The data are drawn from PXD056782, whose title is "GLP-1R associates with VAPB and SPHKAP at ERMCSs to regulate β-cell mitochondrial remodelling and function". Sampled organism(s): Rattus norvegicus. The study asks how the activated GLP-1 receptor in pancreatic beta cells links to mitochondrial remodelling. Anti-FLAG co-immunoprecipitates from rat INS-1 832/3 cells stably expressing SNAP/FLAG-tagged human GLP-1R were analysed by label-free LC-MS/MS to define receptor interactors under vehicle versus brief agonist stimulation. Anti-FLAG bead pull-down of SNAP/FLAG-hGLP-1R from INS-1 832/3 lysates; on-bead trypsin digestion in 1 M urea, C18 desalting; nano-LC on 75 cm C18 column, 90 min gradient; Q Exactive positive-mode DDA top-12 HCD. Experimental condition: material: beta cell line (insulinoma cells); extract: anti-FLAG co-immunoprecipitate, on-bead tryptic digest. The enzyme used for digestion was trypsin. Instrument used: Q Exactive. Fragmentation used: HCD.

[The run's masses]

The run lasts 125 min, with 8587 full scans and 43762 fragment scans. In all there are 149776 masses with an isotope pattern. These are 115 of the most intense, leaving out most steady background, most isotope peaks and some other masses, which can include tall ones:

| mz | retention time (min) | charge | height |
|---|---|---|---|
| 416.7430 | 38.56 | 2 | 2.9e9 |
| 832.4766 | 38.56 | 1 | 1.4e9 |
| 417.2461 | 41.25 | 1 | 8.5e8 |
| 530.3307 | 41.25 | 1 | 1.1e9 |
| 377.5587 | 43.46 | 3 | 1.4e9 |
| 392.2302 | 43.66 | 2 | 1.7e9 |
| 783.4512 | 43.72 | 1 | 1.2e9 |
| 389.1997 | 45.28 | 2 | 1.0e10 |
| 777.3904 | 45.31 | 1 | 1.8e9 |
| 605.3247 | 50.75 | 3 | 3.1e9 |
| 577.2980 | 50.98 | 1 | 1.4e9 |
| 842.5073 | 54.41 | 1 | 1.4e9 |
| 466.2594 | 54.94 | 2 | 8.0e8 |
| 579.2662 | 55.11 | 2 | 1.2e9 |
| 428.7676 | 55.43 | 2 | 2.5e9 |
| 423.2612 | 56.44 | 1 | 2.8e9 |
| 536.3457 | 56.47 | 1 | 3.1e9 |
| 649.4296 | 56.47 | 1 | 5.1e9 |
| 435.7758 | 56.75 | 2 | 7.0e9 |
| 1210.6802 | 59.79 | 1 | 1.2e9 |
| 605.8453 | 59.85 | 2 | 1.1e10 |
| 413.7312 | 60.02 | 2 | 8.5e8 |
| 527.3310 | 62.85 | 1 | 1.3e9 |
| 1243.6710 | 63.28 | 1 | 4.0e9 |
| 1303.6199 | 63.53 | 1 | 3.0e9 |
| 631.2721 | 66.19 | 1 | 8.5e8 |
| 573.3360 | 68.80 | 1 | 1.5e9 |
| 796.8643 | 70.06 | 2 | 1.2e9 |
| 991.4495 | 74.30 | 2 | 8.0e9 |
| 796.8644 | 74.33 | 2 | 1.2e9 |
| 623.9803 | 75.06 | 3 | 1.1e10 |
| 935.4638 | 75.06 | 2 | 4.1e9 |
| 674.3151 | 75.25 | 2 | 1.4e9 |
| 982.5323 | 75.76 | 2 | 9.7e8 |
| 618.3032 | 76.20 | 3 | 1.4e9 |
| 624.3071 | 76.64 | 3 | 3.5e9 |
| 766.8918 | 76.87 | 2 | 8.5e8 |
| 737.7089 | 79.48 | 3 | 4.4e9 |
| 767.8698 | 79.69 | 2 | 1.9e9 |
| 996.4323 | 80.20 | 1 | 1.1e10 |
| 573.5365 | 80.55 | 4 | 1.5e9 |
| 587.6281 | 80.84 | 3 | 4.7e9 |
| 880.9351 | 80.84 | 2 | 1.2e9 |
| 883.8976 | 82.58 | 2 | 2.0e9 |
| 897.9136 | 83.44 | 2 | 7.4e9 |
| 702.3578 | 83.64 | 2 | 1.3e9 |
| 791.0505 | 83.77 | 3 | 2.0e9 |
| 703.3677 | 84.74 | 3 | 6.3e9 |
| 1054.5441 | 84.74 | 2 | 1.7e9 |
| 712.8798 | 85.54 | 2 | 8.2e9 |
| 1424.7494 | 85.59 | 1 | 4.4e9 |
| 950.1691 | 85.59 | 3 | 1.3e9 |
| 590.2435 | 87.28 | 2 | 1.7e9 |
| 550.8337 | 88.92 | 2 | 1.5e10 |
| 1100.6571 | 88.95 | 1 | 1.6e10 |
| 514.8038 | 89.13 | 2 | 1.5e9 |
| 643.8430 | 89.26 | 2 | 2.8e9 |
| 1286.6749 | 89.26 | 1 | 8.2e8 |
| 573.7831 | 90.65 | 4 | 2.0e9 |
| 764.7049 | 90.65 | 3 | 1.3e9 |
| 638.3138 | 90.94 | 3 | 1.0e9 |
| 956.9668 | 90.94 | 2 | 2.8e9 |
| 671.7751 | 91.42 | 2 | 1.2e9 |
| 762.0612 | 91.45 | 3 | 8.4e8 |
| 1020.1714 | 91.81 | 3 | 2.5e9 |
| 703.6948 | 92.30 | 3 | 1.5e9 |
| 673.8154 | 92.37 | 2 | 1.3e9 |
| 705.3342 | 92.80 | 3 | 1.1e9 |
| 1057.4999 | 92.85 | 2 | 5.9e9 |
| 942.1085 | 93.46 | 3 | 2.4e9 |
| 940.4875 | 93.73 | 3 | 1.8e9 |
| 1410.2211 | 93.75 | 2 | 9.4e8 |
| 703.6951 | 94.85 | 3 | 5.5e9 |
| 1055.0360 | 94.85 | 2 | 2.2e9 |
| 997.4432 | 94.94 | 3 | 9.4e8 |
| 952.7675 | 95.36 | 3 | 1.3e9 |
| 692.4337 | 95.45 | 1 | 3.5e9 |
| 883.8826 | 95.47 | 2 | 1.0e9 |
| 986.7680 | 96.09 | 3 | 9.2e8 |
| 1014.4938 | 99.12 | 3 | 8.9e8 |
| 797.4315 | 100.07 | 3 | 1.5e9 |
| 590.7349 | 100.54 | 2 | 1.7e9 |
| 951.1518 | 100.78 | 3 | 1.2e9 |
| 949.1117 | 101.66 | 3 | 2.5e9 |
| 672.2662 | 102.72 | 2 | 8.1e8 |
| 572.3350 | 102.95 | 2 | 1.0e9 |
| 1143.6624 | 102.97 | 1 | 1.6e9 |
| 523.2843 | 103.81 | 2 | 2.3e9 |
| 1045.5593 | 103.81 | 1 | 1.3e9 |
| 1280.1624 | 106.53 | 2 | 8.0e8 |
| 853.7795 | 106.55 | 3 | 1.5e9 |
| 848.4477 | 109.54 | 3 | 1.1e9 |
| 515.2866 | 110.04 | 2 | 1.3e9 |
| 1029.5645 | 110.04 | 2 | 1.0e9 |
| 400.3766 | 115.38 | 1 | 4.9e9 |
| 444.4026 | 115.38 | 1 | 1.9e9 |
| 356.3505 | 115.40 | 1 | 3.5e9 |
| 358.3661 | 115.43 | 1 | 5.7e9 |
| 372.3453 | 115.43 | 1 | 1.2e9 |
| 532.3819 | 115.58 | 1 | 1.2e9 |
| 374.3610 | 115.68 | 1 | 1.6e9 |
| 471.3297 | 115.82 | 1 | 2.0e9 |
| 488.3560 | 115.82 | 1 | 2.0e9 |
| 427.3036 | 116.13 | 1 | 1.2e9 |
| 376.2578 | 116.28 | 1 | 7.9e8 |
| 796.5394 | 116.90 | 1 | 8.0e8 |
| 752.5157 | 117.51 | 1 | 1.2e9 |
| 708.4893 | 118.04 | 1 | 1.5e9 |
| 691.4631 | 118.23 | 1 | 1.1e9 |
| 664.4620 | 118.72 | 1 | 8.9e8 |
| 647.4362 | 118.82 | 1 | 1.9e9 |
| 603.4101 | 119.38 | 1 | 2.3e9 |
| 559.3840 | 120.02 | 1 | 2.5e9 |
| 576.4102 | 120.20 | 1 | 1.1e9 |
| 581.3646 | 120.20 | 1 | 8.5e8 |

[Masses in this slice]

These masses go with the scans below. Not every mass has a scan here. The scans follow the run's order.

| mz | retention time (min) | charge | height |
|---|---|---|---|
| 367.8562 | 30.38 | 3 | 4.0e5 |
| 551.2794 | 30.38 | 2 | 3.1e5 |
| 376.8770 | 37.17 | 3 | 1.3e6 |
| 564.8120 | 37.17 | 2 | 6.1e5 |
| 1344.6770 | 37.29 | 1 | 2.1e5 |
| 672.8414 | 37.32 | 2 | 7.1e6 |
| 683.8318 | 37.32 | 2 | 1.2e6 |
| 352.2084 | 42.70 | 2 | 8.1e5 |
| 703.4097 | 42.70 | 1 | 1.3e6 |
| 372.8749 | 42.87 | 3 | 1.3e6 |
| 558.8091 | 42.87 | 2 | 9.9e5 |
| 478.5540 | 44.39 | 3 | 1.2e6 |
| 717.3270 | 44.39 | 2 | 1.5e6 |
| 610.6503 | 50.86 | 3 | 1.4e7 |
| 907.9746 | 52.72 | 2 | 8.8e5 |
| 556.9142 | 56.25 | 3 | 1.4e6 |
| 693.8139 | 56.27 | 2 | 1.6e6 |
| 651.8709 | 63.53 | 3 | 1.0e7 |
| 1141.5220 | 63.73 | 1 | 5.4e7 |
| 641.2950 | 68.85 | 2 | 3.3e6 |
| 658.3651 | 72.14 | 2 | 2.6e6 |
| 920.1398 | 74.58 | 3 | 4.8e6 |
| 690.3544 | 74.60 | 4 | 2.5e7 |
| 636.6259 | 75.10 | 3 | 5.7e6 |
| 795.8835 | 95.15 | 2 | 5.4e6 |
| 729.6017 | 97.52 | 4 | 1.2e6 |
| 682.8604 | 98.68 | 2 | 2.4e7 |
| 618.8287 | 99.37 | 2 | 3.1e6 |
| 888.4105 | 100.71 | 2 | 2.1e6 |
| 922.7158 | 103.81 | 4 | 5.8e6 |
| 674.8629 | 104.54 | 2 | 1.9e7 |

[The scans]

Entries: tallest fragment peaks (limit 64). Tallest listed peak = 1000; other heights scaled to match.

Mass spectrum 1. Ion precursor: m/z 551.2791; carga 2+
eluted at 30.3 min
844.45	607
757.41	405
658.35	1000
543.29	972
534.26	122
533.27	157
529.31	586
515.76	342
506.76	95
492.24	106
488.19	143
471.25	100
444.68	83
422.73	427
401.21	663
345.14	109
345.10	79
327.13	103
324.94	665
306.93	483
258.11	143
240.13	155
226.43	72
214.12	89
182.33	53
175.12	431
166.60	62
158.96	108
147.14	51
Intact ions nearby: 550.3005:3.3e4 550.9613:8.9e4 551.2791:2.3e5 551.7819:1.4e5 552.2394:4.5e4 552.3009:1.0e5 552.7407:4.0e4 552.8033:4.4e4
Proposed sequence: AGESVEKPER [0.99]
Fragment matches:
658.35 y5
401.21 y3
844.45 y7
529.31 y4
175.12 y1
422.73 y7(2+)
757.41 y6
515.76 y9(2+)
258.11 b3
345.14 b4
327.13 b4-H2O
506.76 y9-H2O(2+)

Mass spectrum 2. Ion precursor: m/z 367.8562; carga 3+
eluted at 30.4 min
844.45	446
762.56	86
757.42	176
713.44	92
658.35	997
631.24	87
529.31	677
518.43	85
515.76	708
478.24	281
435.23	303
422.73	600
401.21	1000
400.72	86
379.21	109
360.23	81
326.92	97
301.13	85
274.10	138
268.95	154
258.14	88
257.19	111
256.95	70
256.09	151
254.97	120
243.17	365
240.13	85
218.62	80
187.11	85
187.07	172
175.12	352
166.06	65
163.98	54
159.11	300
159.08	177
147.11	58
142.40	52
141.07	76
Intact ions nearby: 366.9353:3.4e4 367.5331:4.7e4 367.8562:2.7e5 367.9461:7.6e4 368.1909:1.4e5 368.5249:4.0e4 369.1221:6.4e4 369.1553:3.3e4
Same neutral mass as scan 1, at another charge and at about the same time. Recurring here: scan 1's y1, y3, y4, y5, y6, y7, y7(2+) and y9(2+).
Proposed sequence: AGESVEKPER [0.99]
Fragment matches:
401.21 y3
658.35 y5
515.76 y9(2+)
529.31 y4
422.73 y7(2+)
844.45 y7
175.12 y1
159.11 int(SV-CO)
478.24 y8-H2O(2+)
159.08 int(GE-CO)
757.42 y6
187.07 int(GE)
256.09 int(GES-H2O)
274.10 int(GES)
379.21 y6(2+)
258.14 int(EK)
240.13 int(EK-H2O)
187.11 int(SV)

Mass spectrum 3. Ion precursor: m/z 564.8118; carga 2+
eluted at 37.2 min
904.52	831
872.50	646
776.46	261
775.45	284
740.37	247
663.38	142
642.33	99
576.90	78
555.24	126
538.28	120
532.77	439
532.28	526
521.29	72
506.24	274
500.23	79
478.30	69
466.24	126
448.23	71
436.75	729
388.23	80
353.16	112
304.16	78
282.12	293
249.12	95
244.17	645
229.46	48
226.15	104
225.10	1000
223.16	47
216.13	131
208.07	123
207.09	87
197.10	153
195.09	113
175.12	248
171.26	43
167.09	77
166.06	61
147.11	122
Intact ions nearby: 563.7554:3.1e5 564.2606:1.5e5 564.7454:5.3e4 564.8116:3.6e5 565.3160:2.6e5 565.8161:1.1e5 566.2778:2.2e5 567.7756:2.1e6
Proposed sequence: SHGALGFSKPK [0.99]
Fragment matches:
225.10 b2
904.52 y9
244.17 y2
282.12 b3
776.46 y7
197.10 a2
663.38 y6
216.13 int(SK)
466.24 b5
147.11 y1
195.09 int(HG)
353.16 b4
226.15 y2-H2O
207.09 b2-H2O
167.09 int(HG-CO)
521.29 y10(2+)
448.23 b5-H2O

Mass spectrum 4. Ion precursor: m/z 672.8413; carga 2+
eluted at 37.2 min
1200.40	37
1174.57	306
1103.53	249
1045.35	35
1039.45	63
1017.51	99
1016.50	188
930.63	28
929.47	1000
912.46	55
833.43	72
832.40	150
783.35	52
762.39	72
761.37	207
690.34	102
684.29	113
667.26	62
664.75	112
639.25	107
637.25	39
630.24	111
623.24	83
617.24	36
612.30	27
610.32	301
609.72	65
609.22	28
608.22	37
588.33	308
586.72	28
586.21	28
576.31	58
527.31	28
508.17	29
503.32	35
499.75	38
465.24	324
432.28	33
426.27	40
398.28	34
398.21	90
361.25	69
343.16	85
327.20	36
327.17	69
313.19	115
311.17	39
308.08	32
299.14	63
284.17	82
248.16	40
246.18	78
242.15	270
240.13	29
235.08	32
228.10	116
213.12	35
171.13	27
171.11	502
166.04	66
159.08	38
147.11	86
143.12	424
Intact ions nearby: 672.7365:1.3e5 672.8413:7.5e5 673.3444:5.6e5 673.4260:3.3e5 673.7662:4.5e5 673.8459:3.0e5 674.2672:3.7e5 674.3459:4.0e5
Proposed sequence: AVASSPAANNSEVK [0.99]
Fragment matches:
929.47 y9
171.11 b2
143.12 a2
465.24 y9(2+)
1174.57 y12
242.15 b3
1103.53 y11
761.37 y7
1016.50 y10
832.40 y8
690.34 y6
398.21 b5-H2O
147.11 y1
343.16 int(ASSP)
246.18 y2
327.17 int(SPAA)
576.31 y5
311.17 b4-H2O
159.08 int(AS)
499.75 y10-H2O(2+)
240.13 int(PAA)

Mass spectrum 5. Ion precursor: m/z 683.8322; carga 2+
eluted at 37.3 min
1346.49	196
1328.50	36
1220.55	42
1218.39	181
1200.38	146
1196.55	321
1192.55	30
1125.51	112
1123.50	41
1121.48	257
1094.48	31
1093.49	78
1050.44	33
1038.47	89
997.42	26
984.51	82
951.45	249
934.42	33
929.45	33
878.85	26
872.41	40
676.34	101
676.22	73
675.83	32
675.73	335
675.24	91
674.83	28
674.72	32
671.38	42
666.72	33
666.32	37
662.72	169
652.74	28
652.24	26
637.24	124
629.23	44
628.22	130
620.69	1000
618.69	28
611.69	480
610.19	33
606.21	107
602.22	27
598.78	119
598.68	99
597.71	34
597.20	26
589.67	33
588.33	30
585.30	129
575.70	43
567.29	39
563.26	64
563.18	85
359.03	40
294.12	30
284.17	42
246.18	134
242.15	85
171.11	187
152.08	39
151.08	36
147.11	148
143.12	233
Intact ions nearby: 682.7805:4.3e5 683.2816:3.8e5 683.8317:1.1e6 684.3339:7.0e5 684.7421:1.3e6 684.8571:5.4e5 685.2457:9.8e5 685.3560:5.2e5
Proposed sequence: AVASSPAANNSEVK + a sodium ion in place of a proton (+21.982 Da) (site open) [0.40]
Fragment matches:
1196.55 y12
1121.48 b12
951.45 y9
143.12 a2
171.11 b2
147.11 y1
246.18 y2
598.78 y12(2+)
1125.51 y11
1038.47 y10
242.15 b3
563.26 y11(2+)
1220.55 b13
934.42 y9-NH3
1192.55 a13
674.83 prec-H2O(2+)

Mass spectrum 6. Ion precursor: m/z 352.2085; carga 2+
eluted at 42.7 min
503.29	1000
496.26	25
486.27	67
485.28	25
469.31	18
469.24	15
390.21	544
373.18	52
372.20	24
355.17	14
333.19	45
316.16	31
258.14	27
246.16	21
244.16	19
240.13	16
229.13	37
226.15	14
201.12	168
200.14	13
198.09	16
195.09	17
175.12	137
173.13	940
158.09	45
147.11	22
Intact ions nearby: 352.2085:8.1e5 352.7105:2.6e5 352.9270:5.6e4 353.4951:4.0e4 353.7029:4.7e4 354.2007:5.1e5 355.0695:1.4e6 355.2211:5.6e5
Proposed sequence: SIIGSAR [0.99]
Fragment matches:
503.29 y5
173.13 a2
390.21 y4
201.12 b2
175.12 y1
486.27 y5-NH3
373.18 y4-NH3
333.19 y3
158.09 y1-NH3
229.13 y2-NH3
316.16 y3-NH3
258.14 int(IGS)
485.28 y5-H2O
372.20 y4-H2O
246.16 y2
240.13 int(IGS-H2O)

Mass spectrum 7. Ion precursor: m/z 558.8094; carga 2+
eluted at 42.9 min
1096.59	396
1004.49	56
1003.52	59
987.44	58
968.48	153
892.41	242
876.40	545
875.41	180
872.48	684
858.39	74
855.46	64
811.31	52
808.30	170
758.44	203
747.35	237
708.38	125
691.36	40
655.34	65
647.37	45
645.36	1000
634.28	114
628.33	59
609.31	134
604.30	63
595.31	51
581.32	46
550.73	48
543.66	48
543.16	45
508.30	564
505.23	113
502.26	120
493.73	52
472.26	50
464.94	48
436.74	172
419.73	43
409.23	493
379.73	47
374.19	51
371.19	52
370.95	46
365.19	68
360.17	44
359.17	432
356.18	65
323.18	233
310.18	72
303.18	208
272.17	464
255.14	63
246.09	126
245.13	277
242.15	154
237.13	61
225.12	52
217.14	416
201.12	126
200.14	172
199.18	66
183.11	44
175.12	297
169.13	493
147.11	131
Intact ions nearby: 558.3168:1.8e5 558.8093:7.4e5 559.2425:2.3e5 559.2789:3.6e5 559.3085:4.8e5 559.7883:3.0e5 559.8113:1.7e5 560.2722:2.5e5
Proposed sequence: LMNIHVHPR [0.99]
Fragment matches:
645.36 y5
872.48 y7
508.30 y4
409.23 y3
272.17 y2
359.17 b3
217.14 a2
175.12 y1
245.13 b2
323.18 y5(2+)
758.44 y6
436.74 y7(2+)
609.31 b5
246.09 int(MN)
708.38 b6
502.26 y8(2+)
365.19 int(NIH)
855.46 y7-NH3
255.14 y2-NH3
237.13 int(HV)
628.33 y5-NH3
1003.52 y8
374.19 int(HVH)
472.26 b4
379.73 y6(2+)
581.32 a5
691.36 b6-NH3

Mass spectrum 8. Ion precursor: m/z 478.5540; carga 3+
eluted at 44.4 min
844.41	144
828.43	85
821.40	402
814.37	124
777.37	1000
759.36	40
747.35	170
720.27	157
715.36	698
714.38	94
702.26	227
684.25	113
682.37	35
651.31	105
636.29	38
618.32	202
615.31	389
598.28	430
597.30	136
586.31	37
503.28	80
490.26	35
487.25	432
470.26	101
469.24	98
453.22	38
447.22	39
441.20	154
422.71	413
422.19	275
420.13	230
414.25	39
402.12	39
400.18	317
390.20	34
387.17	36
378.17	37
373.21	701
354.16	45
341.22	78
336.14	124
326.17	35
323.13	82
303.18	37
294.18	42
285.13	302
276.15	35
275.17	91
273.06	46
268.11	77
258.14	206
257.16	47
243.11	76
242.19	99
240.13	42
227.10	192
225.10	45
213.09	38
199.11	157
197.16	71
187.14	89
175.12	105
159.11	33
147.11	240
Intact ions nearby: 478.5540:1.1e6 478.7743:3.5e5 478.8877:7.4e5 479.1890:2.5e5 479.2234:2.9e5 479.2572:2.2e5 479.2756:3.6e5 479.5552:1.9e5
Proposed sequence: FHC[Dioxidation]VGGSVQNPEK [0.90]
Fragment matches:
373.21 y3
487.25 y4
598.28 y5-NH3
615.31 y5
285.13 b2
147.11 y1
420.13 b3
702.26 b7-H2O
258.14 y2-H2O
720.27 b7
597.30 y5-H2O
469.24 y4-H2O
714.38 y6
402.12 b3-H2O
276.15 y2

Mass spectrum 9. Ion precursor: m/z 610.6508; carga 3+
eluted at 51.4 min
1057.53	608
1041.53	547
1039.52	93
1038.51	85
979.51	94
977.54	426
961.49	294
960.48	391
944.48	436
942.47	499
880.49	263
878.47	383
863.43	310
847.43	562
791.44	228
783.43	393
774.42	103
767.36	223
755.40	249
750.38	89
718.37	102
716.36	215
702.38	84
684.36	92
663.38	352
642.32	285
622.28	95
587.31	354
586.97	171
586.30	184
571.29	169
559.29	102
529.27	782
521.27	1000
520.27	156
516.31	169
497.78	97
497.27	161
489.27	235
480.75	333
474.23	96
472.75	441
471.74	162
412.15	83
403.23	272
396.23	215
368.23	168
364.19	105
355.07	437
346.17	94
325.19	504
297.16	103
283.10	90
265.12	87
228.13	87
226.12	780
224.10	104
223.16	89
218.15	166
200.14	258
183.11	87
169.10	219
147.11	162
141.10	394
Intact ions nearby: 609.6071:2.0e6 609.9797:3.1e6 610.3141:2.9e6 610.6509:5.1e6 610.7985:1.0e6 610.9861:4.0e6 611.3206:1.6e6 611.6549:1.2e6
Proposed sequence: APQVYTIPPP[Oxidation]KEQM[Oxidation]AK [0.20] / APQVYTIPP[Oxidation]PKEQM[Oxidation]AK [0.10] / APQVYTIP[Oxidation]PPKEQM[Oxidation]AK [0.05]
Fragment matches, assuming the first:
529.27 y9(2+)
1057.53 y9
325.19 int(PQV)
942.47 y8-H2O
141.10 a2
960.48 y8
480.75 y8(2+)
863.43 y7
642.32 b6-H2O
200.14 y2-H2O
755.40 b7-H2O
169.10 b2
396.23 b4
586.97 y15(3+)
368.23 a4
218.15 y2
147.11 y1
471.74 y8-H2O(2+)
520.27 y9-H2O(2+)
364.19 int(VYT)
297.16 b3
559.29 b5
346.17 int(VYT-H2O)
1039.52 y9-H2O
750.38 y6
702.38 int(PQVYTI)

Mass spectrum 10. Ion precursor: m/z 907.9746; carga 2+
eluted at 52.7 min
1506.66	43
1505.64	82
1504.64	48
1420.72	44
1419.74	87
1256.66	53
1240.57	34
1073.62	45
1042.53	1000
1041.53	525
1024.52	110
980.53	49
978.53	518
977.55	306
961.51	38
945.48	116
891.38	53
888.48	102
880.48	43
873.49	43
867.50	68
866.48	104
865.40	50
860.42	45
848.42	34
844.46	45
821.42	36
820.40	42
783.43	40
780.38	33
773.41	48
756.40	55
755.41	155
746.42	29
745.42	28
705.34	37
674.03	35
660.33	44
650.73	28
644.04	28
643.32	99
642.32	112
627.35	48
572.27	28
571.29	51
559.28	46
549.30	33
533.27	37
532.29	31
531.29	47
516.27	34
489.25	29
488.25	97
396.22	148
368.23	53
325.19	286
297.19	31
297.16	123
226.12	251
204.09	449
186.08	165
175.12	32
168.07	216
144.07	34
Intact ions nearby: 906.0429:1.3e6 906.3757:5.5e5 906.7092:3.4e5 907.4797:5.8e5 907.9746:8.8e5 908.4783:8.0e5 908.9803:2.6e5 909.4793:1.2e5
Proposed sequence: APQVYTIPPPKEQ[Deamidated]M[Oxidation]AK [0.75]
Fragment matches:
1042.53 y9
325.19 int(PQV)
755.41 b7-H2O
396.22 b4
297.16 b3
945.48 y8
642.32 b6-H2O
1024.52 y9-H2O
643.32 b6-NH3
488.25 int(PQVY)
1419.74 y12
756.40 b7-NH3
368.23 a4
1256.66 y11
773.41 b7
531.29 a5
559.28 b5
660.33 b6
848.42 y7
549.30 int(PPPKE)
745.42 a7

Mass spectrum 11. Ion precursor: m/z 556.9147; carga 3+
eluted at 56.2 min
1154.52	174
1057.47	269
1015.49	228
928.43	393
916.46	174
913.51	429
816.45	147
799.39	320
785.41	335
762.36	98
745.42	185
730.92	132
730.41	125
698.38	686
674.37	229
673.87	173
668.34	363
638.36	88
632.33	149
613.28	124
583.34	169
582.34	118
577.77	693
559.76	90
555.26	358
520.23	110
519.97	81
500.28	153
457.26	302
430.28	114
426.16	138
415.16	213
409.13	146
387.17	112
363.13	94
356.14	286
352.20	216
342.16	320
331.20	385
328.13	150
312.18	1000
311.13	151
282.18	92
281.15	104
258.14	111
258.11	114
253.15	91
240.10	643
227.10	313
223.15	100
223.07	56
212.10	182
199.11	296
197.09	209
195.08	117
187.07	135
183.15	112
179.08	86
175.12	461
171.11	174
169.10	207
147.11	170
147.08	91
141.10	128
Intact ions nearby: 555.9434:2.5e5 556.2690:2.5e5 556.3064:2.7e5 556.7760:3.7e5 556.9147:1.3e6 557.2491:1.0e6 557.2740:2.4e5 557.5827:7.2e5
Proposed sequence: EQADAPEEMLQDHR [0.99]
Fragment matches:
312.18 y2
577.77 y9(2+)
240.10 b2-H2O
175.12 y1
928.43 y7
668.34 y5
555.26 y4
799.39 y6
356.14 int(PEE)
1057.47 y8
1154.52 y9
311.13 b3-H2O
426.16 b4-H2O
613.28 y10(2+)
258.11 b2
520.23 y8-H2O(2+)

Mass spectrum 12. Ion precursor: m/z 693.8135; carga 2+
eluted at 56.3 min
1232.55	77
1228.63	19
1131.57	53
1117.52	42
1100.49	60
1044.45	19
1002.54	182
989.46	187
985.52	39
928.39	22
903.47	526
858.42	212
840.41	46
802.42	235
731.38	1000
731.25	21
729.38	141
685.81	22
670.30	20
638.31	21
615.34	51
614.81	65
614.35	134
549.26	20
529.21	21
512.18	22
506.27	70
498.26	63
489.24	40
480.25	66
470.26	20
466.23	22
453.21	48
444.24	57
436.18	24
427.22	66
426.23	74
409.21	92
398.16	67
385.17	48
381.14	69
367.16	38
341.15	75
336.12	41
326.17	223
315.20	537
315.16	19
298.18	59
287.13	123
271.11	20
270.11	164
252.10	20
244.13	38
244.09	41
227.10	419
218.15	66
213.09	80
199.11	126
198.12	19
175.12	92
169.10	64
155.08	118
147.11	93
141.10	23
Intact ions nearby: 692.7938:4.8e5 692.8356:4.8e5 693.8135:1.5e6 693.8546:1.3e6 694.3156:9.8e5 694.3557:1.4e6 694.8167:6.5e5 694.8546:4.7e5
Proposed sequence: GPDQMEDGLEPAK [0.99]
Fragment matches:
315.20 y3
858.42 y8
989.46 y9
270.11 b3
729.38 y7
614.35 y6
155.08 b2
147.11 y1
1232.55 y11
341.15 int(PDQ)
426.23 y4-H2O
381.14 b4-NH3
218.15 y2
427.22 y4-NH3
1100.49 y10-NH3
298.18 y3-NH3
444.24 y4
840.41 y8-H2O
1117.52 y10
512.18 b5-NH3
529.21 b5
252.10 b3-H2O

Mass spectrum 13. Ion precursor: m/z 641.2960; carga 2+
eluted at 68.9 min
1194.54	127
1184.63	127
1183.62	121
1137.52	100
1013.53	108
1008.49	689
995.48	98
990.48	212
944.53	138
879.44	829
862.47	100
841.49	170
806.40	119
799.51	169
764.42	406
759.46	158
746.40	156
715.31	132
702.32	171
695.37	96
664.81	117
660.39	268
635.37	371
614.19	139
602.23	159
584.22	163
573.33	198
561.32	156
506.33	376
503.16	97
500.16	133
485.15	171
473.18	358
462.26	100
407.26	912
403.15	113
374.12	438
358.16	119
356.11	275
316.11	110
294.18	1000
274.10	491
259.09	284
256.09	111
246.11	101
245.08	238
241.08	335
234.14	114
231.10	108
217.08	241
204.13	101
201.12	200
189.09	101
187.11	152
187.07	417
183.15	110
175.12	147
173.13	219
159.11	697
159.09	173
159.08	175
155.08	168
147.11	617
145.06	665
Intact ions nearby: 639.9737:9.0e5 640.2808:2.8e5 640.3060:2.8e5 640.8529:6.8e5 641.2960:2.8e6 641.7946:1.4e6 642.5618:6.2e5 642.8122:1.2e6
Proposed sequence: SGEEDEEVLFK [0.99]
Fragment matches:
294.18 y2
407.26 y3
879.44 y7
1008.49 y8
145.06 b2
147.11 y1
274.10 b3
374.12 int(EED)
187.07 int(GE)
764.42 y6
506.33 y4
635.37 y5
473.18 int(DEEV)
241.08 int(EE-H2O)
259.09 int(EE)
356.11 int(EED-H2O)
217.08 int(ED-CO)
245.08 int(ED)
990.48 y8-H2O
159.08 int(GE-CO)
746.40 y6-H2O
500.16 b5-H2O
1194.54 y10
358.16 int(EEV)
403.15 b4
256.09 b3-H2O
316.11 int(GEE)
231.10 int(EE-CO)
246.11 a3
1137.52 y9
503.16 int(EEDE)

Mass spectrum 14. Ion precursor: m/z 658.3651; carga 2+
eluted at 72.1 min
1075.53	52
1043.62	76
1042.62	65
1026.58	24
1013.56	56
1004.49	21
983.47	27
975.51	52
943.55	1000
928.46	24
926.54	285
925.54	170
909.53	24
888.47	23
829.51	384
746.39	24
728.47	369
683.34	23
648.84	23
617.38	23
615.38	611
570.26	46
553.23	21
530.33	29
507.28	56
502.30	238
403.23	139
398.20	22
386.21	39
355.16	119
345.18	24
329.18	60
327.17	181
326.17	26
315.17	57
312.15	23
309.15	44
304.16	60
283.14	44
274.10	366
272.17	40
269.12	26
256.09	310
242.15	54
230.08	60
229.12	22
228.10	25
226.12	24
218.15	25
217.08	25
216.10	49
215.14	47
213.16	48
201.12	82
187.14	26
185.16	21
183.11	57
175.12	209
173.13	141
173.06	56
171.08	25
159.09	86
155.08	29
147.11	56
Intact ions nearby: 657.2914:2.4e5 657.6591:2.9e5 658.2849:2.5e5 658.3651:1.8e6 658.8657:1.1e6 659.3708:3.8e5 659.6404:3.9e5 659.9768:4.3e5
Proposed sequence: GDTVNTIIVVER [0.99]
Fragment matches:
943.55 y8
615.38 y5
829.51 y7
728.47 y6
274.10 b3
256.09 b3-H2O
926.54 y8-NH3
502.30 y4
175.12 y1
925.54 y8-H2O
173.13 int(TV-CO)
403.23 y3
355.16 b4-H2O
201.12 int(TV)
1043.62 y9 13C
1042.62 y9
329.18 int(NTI)
304.16 y2
315.17 int(TVN)
183.11 int(TV-H2O)
173.06 b2
216.10 int(NT)
213.16 int(IV)
215.14 int(TI)
570.26 b6-H2O
386.21 y3-NH3
187.14 int(TI-CO)
217.08 int(DT)
683.34 b7-H2O
229.12 int(VE)
185.16 int(IV-CO)

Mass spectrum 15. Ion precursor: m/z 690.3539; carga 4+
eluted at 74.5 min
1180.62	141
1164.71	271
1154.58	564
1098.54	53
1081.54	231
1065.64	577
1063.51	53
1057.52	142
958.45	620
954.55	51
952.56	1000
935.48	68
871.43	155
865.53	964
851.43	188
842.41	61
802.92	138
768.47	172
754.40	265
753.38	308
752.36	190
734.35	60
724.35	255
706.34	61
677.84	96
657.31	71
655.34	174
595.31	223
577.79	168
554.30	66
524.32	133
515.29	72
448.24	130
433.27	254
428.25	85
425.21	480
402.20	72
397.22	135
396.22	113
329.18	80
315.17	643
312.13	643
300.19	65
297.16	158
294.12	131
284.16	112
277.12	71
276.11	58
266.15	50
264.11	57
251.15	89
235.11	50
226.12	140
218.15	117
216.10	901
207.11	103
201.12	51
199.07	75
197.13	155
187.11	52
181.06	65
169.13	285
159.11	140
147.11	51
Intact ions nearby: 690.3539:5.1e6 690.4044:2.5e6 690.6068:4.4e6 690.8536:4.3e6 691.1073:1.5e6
Proposed sequence: SSHLPTEVTEKPQAVPVSFEFTEAK [0.99]
Fragment matches:
312.13 b3
958.45 y8
1154.58 y10
425.21 b4
753.38 b14(2+)
724.35 y6
595.31 y5
752.36 b7
851.43 b8
577.79 y10(2+)
297.16 int(PQA)
871.43 y7
1057.52 y9
802.92 b15(2+)
397.22 a4
294.12 b3-H2O
448.24 y4
218.15 y2
396.22 int(PQAV)
284.16 int(PVS)
329.18 y3-H2O
657.31 int(PTEVTE)
935.48 b18-H2O(2+)
706.34 y6-H2O
734.35 b7-H2O
1063.51 b10-H2O
147.11 y1
201.12 y2-NH3
266.15 int(PVS-H2O)
Likely also present: SQVISPPLAQAIR/2 at m/z 690.40, with b2 216.10, b3 315.17, b4 428.25, b5 515.29, y7 768.47, y8 865.53, y9 952.56, y10 1065.64, y11 1164.71

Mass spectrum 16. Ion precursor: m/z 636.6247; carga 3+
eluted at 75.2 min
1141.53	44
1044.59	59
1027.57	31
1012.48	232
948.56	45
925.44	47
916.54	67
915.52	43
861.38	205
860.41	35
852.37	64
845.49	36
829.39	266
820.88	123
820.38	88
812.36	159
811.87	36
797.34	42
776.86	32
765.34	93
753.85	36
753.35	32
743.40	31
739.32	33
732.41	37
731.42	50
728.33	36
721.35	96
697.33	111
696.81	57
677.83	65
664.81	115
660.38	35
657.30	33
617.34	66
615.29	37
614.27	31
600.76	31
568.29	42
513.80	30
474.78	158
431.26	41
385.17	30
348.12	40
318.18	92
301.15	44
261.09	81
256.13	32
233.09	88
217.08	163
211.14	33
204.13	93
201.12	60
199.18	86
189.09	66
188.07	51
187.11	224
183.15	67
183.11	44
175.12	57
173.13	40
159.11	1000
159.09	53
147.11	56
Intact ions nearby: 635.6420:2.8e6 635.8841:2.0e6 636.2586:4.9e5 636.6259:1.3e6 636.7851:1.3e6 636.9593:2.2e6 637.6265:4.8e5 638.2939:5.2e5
Proposed sequence: SVSELPIM[Oxidation]HQDWLNGK, carrying a calcium ion in place of two protons (+37.947 Da) at an undetermined site [0.40]
Fragment matches:
159.11 a2
829.39 y14-CH4SO(2+)
187.11 b2
861.38 y14(2+)
204.13 y2
318.18 y3
617.34 y5
677.83 y11(2+)
147.11 y1
159.09 immonium W
301.15 y3-NH3
431.26 y4
256.13 b3-H2O

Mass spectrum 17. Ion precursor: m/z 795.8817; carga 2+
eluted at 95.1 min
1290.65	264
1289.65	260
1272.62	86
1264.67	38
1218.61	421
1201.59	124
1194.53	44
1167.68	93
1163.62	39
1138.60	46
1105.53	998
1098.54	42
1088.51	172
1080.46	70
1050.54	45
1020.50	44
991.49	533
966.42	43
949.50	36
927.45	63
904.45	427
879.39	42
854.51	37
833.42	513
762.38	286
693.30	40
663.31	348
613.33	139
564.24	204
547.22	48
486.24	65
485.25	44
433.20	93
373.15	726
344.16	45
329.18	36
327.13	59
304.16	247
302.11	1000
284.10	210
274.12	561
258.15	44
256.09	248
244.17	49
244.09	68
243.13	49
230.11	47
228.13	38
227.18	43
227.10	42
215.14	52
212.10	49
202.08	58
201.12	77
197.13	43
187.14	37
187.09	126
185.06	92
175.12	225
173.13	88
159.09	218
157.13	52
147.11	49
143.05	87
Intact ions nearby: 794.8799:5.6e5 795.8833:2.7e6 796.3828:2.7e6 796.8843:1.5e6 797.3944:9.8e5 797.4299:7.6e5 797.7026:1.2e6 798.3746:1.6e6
Proposed sequence: DWALNSAAVVMEER [0.99]
Fragment matches:
302.11 b2
1105.53 y10
373.15 b3
274.12 a2
991.49 y9
833.42 y7
904.45 y8
1218.61 y11
663.31 y5
762.38 y6
1290.65 y12 13C
1289.65 y12
304.16 y2
175.12 y1
159.09 immonium W
284.10 b2-H2O
564.24 y4
1088.51 y10-NH3
1201.59 y11-NH3
433.20 y3
1272.62 y12-NH3
486.24 b4
202.08 int(NS)
212.10 int(SAA-H2O)
547.22 y4-NH3
230.11 int(SAA)
344.16 int(NSAA)
485.25 int(WALN)
228.13 int(LN)
329.18 int(SAAV)

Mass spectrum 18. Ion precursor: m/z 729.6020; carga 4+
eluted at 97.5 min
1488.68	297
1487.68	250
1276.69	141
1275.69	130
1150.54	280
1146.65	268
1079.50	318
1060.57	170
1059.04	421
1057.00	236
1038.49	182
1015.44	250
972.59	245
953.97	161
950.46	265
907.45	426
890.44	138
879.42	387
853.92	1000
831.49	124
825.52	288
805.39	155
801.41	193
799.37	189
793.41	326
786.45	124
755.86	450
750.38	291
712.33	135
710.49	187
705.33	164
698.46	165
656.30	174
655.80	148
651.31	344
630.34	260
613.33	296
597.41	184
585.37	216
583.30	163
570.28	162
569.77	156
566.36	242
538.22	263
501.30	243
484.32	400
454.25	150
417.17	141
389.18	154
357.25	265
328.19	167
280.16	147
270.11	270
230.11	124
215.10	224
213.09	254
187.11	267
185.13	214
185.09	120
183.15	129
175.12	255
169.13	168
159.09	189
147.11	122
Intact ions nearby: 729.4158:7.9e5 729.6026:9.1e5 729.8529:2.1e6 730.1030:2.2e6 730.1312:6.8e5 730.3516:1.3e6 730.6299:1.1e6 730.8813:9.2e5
Proposed sequence: DPGFLSSVPDVWKPDFISESEEAAHR [0.90]
Fragment matches:
1488.68 y13 13C
270.11 b3
175.12 y1
213.09 b2
1487.68 y13
1015.44 y9
1057.00 y18(2+)
799.37 y7
159.09 immonium W
583.30 y5
389.18 a4
454.25 y4
417.17 b4
712.33 y6
185.09 a2

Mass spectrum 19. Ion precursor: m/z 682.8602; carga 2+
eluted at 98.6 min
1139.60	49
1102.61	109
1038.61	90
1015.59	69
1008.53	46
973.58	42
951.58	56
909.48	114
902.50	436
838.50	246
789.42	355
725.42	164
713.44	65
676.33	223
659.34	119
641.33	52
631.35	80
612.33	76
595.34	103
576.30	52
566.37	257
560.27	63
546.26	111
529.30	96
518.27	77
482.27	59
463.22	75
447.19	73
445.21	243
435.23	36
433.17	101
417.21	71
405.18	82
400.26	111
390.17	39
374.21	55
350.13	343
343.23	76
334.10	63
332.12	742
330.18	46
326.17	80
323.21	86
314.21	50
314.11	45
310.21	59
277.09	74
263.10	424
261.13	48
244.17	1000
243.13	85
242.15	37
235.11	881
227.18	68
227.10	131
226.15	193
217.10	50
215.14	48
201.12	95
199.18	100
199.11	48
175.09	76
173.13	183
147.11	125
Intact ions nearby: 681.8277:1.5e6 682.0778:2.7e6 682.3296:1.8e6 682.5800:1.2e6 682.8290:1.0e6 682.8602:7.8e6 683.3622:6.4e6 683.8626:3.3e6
Proposed sequence: DFSILLM[Oxidation]EGVPK [0.99]
Fragment matches:
244.17 y2
235.11 a2
332.12 b3-H2O
902.50 y8
263.10 b2
789.42 y7
350.13 b3
838.50 y8-CH4SO
445.21 b4-H2O
676.33 y6
226.15 y2-H2O
173.13 int(SI-CO)
725.42 y7-CH4SO
147.11 y1
400.26 y4
1102.61 y10
433.17 int(M[Oxidation]EGV)
199.18 int(IL-CO)
529.30 y5
201.12 int(SI)
1038.61 y10-CH4SO
343.23 y3
612.33 y6-CH4SO
463.22 b4
277.09 int(M[Oxidation]E)
447.19 int(LM[Oxidation]EG)
1015.59 y9
227.18 int(IL)
334.10 int(M[Oxidation]EG)
374.21 int(LLM[Oxidation])
576.30 b5
314.21 int(SIL)
261.13 int(LM[Oxidation])
390.17 int(LM[Oxidation]E)
435.23 a4

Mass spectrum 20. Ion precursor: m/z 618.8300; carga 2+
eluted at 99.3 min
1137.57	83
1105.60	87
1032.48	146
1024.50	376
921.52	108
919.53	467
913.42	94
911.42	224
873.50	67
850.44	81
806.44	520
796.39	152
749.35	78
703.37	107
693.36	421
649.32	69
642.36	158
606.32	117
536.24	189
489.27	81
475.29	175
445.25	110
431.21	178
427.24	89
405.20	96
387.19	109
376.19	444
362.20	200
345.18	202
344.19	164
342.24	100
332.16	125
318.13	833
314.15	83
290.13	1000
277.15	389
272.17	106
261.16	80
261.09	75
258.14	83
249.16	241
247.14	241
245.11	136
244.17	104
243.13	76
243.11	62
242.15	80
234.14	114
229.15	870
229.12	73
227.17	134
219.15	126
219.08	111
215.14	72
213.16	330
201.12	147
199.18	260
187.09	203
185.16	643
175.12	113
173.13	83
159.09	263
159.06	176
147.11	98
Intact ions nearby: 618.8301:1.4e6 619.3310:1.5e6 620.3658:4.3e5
Proposed sequence: MWLLSMIQSK [0.99]
Fragment matches:
290.13 a2
318.13 b2
806.44 y7
919.53 y8
693.36 y6
159.09 immonium W
345.18 y3-NH3
362.20 y3
431.21 b3
475.29 y4
344.19 y3-H2O
332.16 int(LSM)
606.32 y5
234.14 y2
445.25 int(LLSM)
147.11 y1
1105.60 y9
314.15 int(LSM-H2O)

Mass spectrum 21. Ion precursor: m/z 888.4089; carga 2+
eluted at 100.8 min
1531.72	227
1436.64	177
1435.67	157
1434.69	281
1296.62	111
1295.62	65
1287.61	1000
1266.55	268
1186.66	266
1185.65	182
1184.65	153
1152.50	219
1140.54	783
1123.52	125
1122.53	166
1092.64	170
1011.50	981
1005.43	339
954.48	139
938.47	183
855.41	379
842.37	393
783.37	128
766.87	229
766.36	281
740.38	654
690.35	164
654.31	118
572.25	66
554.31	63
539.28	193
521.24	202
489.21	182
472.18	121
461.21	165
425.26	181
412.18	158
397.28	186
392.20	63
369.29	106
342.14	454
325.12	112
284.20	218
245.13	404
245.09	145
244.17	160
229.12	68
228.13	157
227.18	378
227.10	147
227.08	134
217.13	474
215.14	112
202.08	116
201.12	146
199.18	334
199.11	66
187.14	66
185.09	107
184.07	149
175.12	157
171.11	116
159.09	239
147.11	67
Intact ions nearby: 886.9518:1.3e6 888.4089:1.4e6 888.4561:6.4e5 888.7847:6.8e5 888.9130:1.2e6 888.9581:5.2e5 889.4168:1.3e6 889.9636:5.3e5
Proposed sequence: [Carbamyl]-SNPFFEGVDWEHIR [0.90]
Fragment matches:
1287.61 y10
1011.50 y8
1140.54 y9
740.38 y5
217.13 int(PF-CO)
342.14 b3
245.13 int(PF)
855.41 y6
1434.69 y11
159.09 immonium W
1531.72 y12
521.24 int(PFFE)
489.21 b4
425.26 y3
1122.53 y9-H2O
461.21 a4
175.12 y1
245.09 b2
954.48 y7
227.08 b2-H2O
1123.52 y9-NH3
472.18 b4-NH3
325.12 b3-NH3
392.20 int(PFF)
554.31 y4

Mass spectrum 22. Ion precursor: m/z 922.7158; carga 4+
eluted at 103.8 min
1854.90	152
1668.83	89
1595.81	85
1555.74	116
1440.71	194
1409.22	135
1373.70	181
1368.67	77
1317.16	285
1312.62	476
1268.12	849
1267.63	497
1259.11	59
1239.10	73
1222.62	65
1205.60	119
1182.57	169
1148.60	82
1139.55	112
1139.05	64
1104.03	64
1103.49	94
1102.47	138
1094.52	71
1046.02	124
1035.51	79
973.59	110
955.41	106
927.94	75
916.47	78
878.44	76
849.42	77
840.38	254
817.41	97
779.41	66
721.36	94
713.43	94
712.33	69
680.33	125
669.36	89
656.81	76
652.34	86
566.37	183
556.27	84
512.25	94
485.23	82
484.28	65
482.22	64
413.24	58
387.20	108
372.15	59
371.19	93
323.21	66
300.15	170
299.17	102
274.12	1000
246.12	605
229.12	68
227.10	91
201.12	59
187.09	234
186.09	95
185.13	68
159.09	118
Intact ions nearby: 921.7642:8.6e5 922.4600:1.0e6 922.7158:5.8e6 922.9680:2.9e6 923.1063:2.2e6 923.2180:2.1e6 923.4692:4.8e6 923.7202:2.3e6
Proposed sequence: SWLGQADLALVGLSADHVWLDKPLFDQAESSYR [0.99]
Fragment matches:
274.12 b2
246.12 a2
1267.63 y22(2+)
1312.62 y11
1317.16 y23(2+)
840.38 y7
1440.71 y12
1373.70 y24(2+)
300.15 int(ADL)
1182.57 y20(2+)
1854.90 y15
1102.47 y9
1409.22 y25(2+)
1046.02 y17(2+)
159.09 immonium W
1555.74 y13
1139.55 y19(2+) 13C
387.20 b3
955.41 y8
299.17 int(LGQ)
186.09 int(GQ)
512.25 y4
371.19 int(ADLA)
1668.83 y14
656.81 y11(2+)
878.44 y23(3+)
927.94 y15(2+)
1239.10 y21(2+)
1094.52 y18-H2O(2+)
712.33 y6
229.12 int(DL)
185.13 int(LA)
1139.05 y19(2+)
201.12 int(LS)
372.15 int(GQAD)
1259.11 y22-NH3(2+)

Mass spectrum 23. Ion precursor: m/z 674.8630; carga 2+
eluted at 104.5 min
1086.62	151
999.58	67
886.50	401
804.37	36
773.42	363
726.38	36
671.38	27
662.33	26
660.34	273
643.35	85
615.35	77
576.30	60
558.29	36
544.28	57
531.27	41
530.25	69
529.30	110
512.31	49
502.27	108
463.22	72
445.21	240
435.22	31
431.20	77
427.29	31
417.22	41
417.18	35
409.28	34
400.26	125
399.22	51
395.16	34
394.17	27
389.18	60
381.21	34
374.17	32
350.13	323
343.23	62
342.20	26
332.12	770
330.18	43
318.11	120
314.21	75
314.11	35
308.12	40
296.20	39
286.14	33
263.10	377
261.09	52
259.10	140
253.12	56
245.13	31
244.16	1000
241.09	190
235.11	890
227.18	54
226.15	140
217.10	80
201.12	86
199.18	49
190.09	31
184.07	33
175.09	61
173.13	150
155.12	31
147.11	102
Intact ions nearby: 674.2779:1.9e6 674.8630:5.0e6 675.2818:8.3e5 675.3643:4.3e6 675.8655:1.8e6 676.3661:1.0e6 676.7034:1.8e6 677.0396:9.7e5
Relative to scan 19, the neutral mass is about 15.99 Da lighter. Recurring here: that scan's b3, b4, b5, y1, y2, y3, y4 and y5. Shifted by that mass: scan 19's y6 to 660.34, y7 to 773.42, y8 to 886.50, y9 to 999.58, y10 to 1086.62.
Proposed sequence: DFSILLMEGVPK [0.99]
Fragment matches:
244.16 y2
235.11 a2
332.12 b3-H2O
886.50 y8
263.10 b2
773.42 y7
350.13 b3
660.34 y6
445.21 b4-H2O
1086.62 y10
173.13 int(SI-CO)
226.15 y2-H2O
400.26 y4
318.11 int(MEG)
529.30 y5
147.11 y1
201.12 int(SI)
431.20 int(LMEG)
314.21 int(SIL)
463.22 b4
999.58 y9
343.23 y3
576.30 b5
227.18 int(IL)
261.09 int(ME)
199.18 int(IL-CO)
296.20 int(SIL-H2O)
558.29 b5-H2O
417.18 int(MEGV)
286.14 int(EGV)
374.17 int(LME)
245.13 int(LM)
435.22 a4
427.29 int(SILL)
671.38 b6-H2O

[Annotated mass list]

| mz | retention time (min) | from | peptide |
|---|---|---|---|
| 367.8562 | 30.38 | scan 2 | AGESVEKPER |
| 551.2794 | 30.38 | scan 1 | AGESVEKPER |
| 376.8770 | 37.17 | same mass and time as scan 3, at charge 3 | SHGALGFSKPK |
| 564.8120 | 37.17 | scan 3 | SHGALGFSKPK |
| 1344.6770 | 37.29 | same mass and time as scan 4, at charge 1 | AVASSPAANNSEVK |
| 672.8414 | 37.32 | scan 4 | AVASSPAANNSEVK |
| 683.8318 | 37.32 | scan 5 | AVASSPAANNSEVK with a sodium ion in place of a proton (+21.982 Da); the site is not settled (only a guess) |
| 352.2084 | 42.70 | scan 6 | SIIGSAR |
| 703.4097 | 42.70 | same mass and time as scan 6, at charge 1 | SIIGSAR |
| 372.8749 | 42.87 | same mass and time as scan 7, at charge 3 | LMNIHVHPR |
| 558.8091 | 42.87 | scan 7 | LMNIHVHPR |
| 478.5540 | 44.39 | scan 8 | FHC[Dioxidation]VGGSVQNPEK |
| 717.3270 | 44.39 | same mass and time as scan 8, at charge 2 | FHC[Dioxidation]VGGSVQNPEK |
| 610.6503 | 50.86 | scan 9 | APQVYTIPPP[Oxidation]KEQM[Oxidation]AK (only a guess) |
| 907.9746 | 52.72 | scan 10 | APQVYTIPPPKEQ[Deamidated]M[Oxidation]AK (uncertain) |
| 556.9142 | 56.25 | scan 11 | EQADAPEEMLQDHR |
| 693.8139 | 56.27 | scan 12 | GPDQMEDGLEPAK |
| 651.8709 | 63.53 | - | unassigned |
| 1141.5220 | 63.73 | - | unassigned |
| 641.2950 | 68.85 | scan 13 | SGEEDEEVLFK |
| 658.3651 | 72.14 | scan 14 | GDTVNTIIVVER |
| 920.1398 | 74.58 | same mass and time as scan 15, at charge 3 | SSHLPTEVTEKPQAVPVSFEFTEAK |
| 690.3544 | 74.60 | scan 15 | SSHLPTEVTEKPQAVPVSFEFTEAK |
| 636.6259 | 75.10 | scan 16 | SVSELPIM[Oxidation]HQDWLNGK, carrying a calcium ion in place of two protons (+37.947 Da) at an undetermined site (only a guess) |
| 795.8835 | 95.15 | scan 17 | DWALNSAAVVMEER |
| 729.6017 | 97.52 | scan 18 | DPGFLSSVPDVWKPDFISESEEAAHR |
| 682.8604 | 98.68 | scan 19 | DFSILLM[Oxidation]EGVPK |
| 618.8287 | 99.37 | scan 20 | MWLLSMIQSK |
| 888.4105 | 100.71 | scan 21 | [Carbamyl]-SNPFFEGVDWEHIR |
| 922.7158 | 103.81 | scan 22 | SWLGQADLALVGLSADHVWLDKPLFDQAESSYR |
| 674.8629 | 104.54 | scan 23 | DFSILLMEGVPK |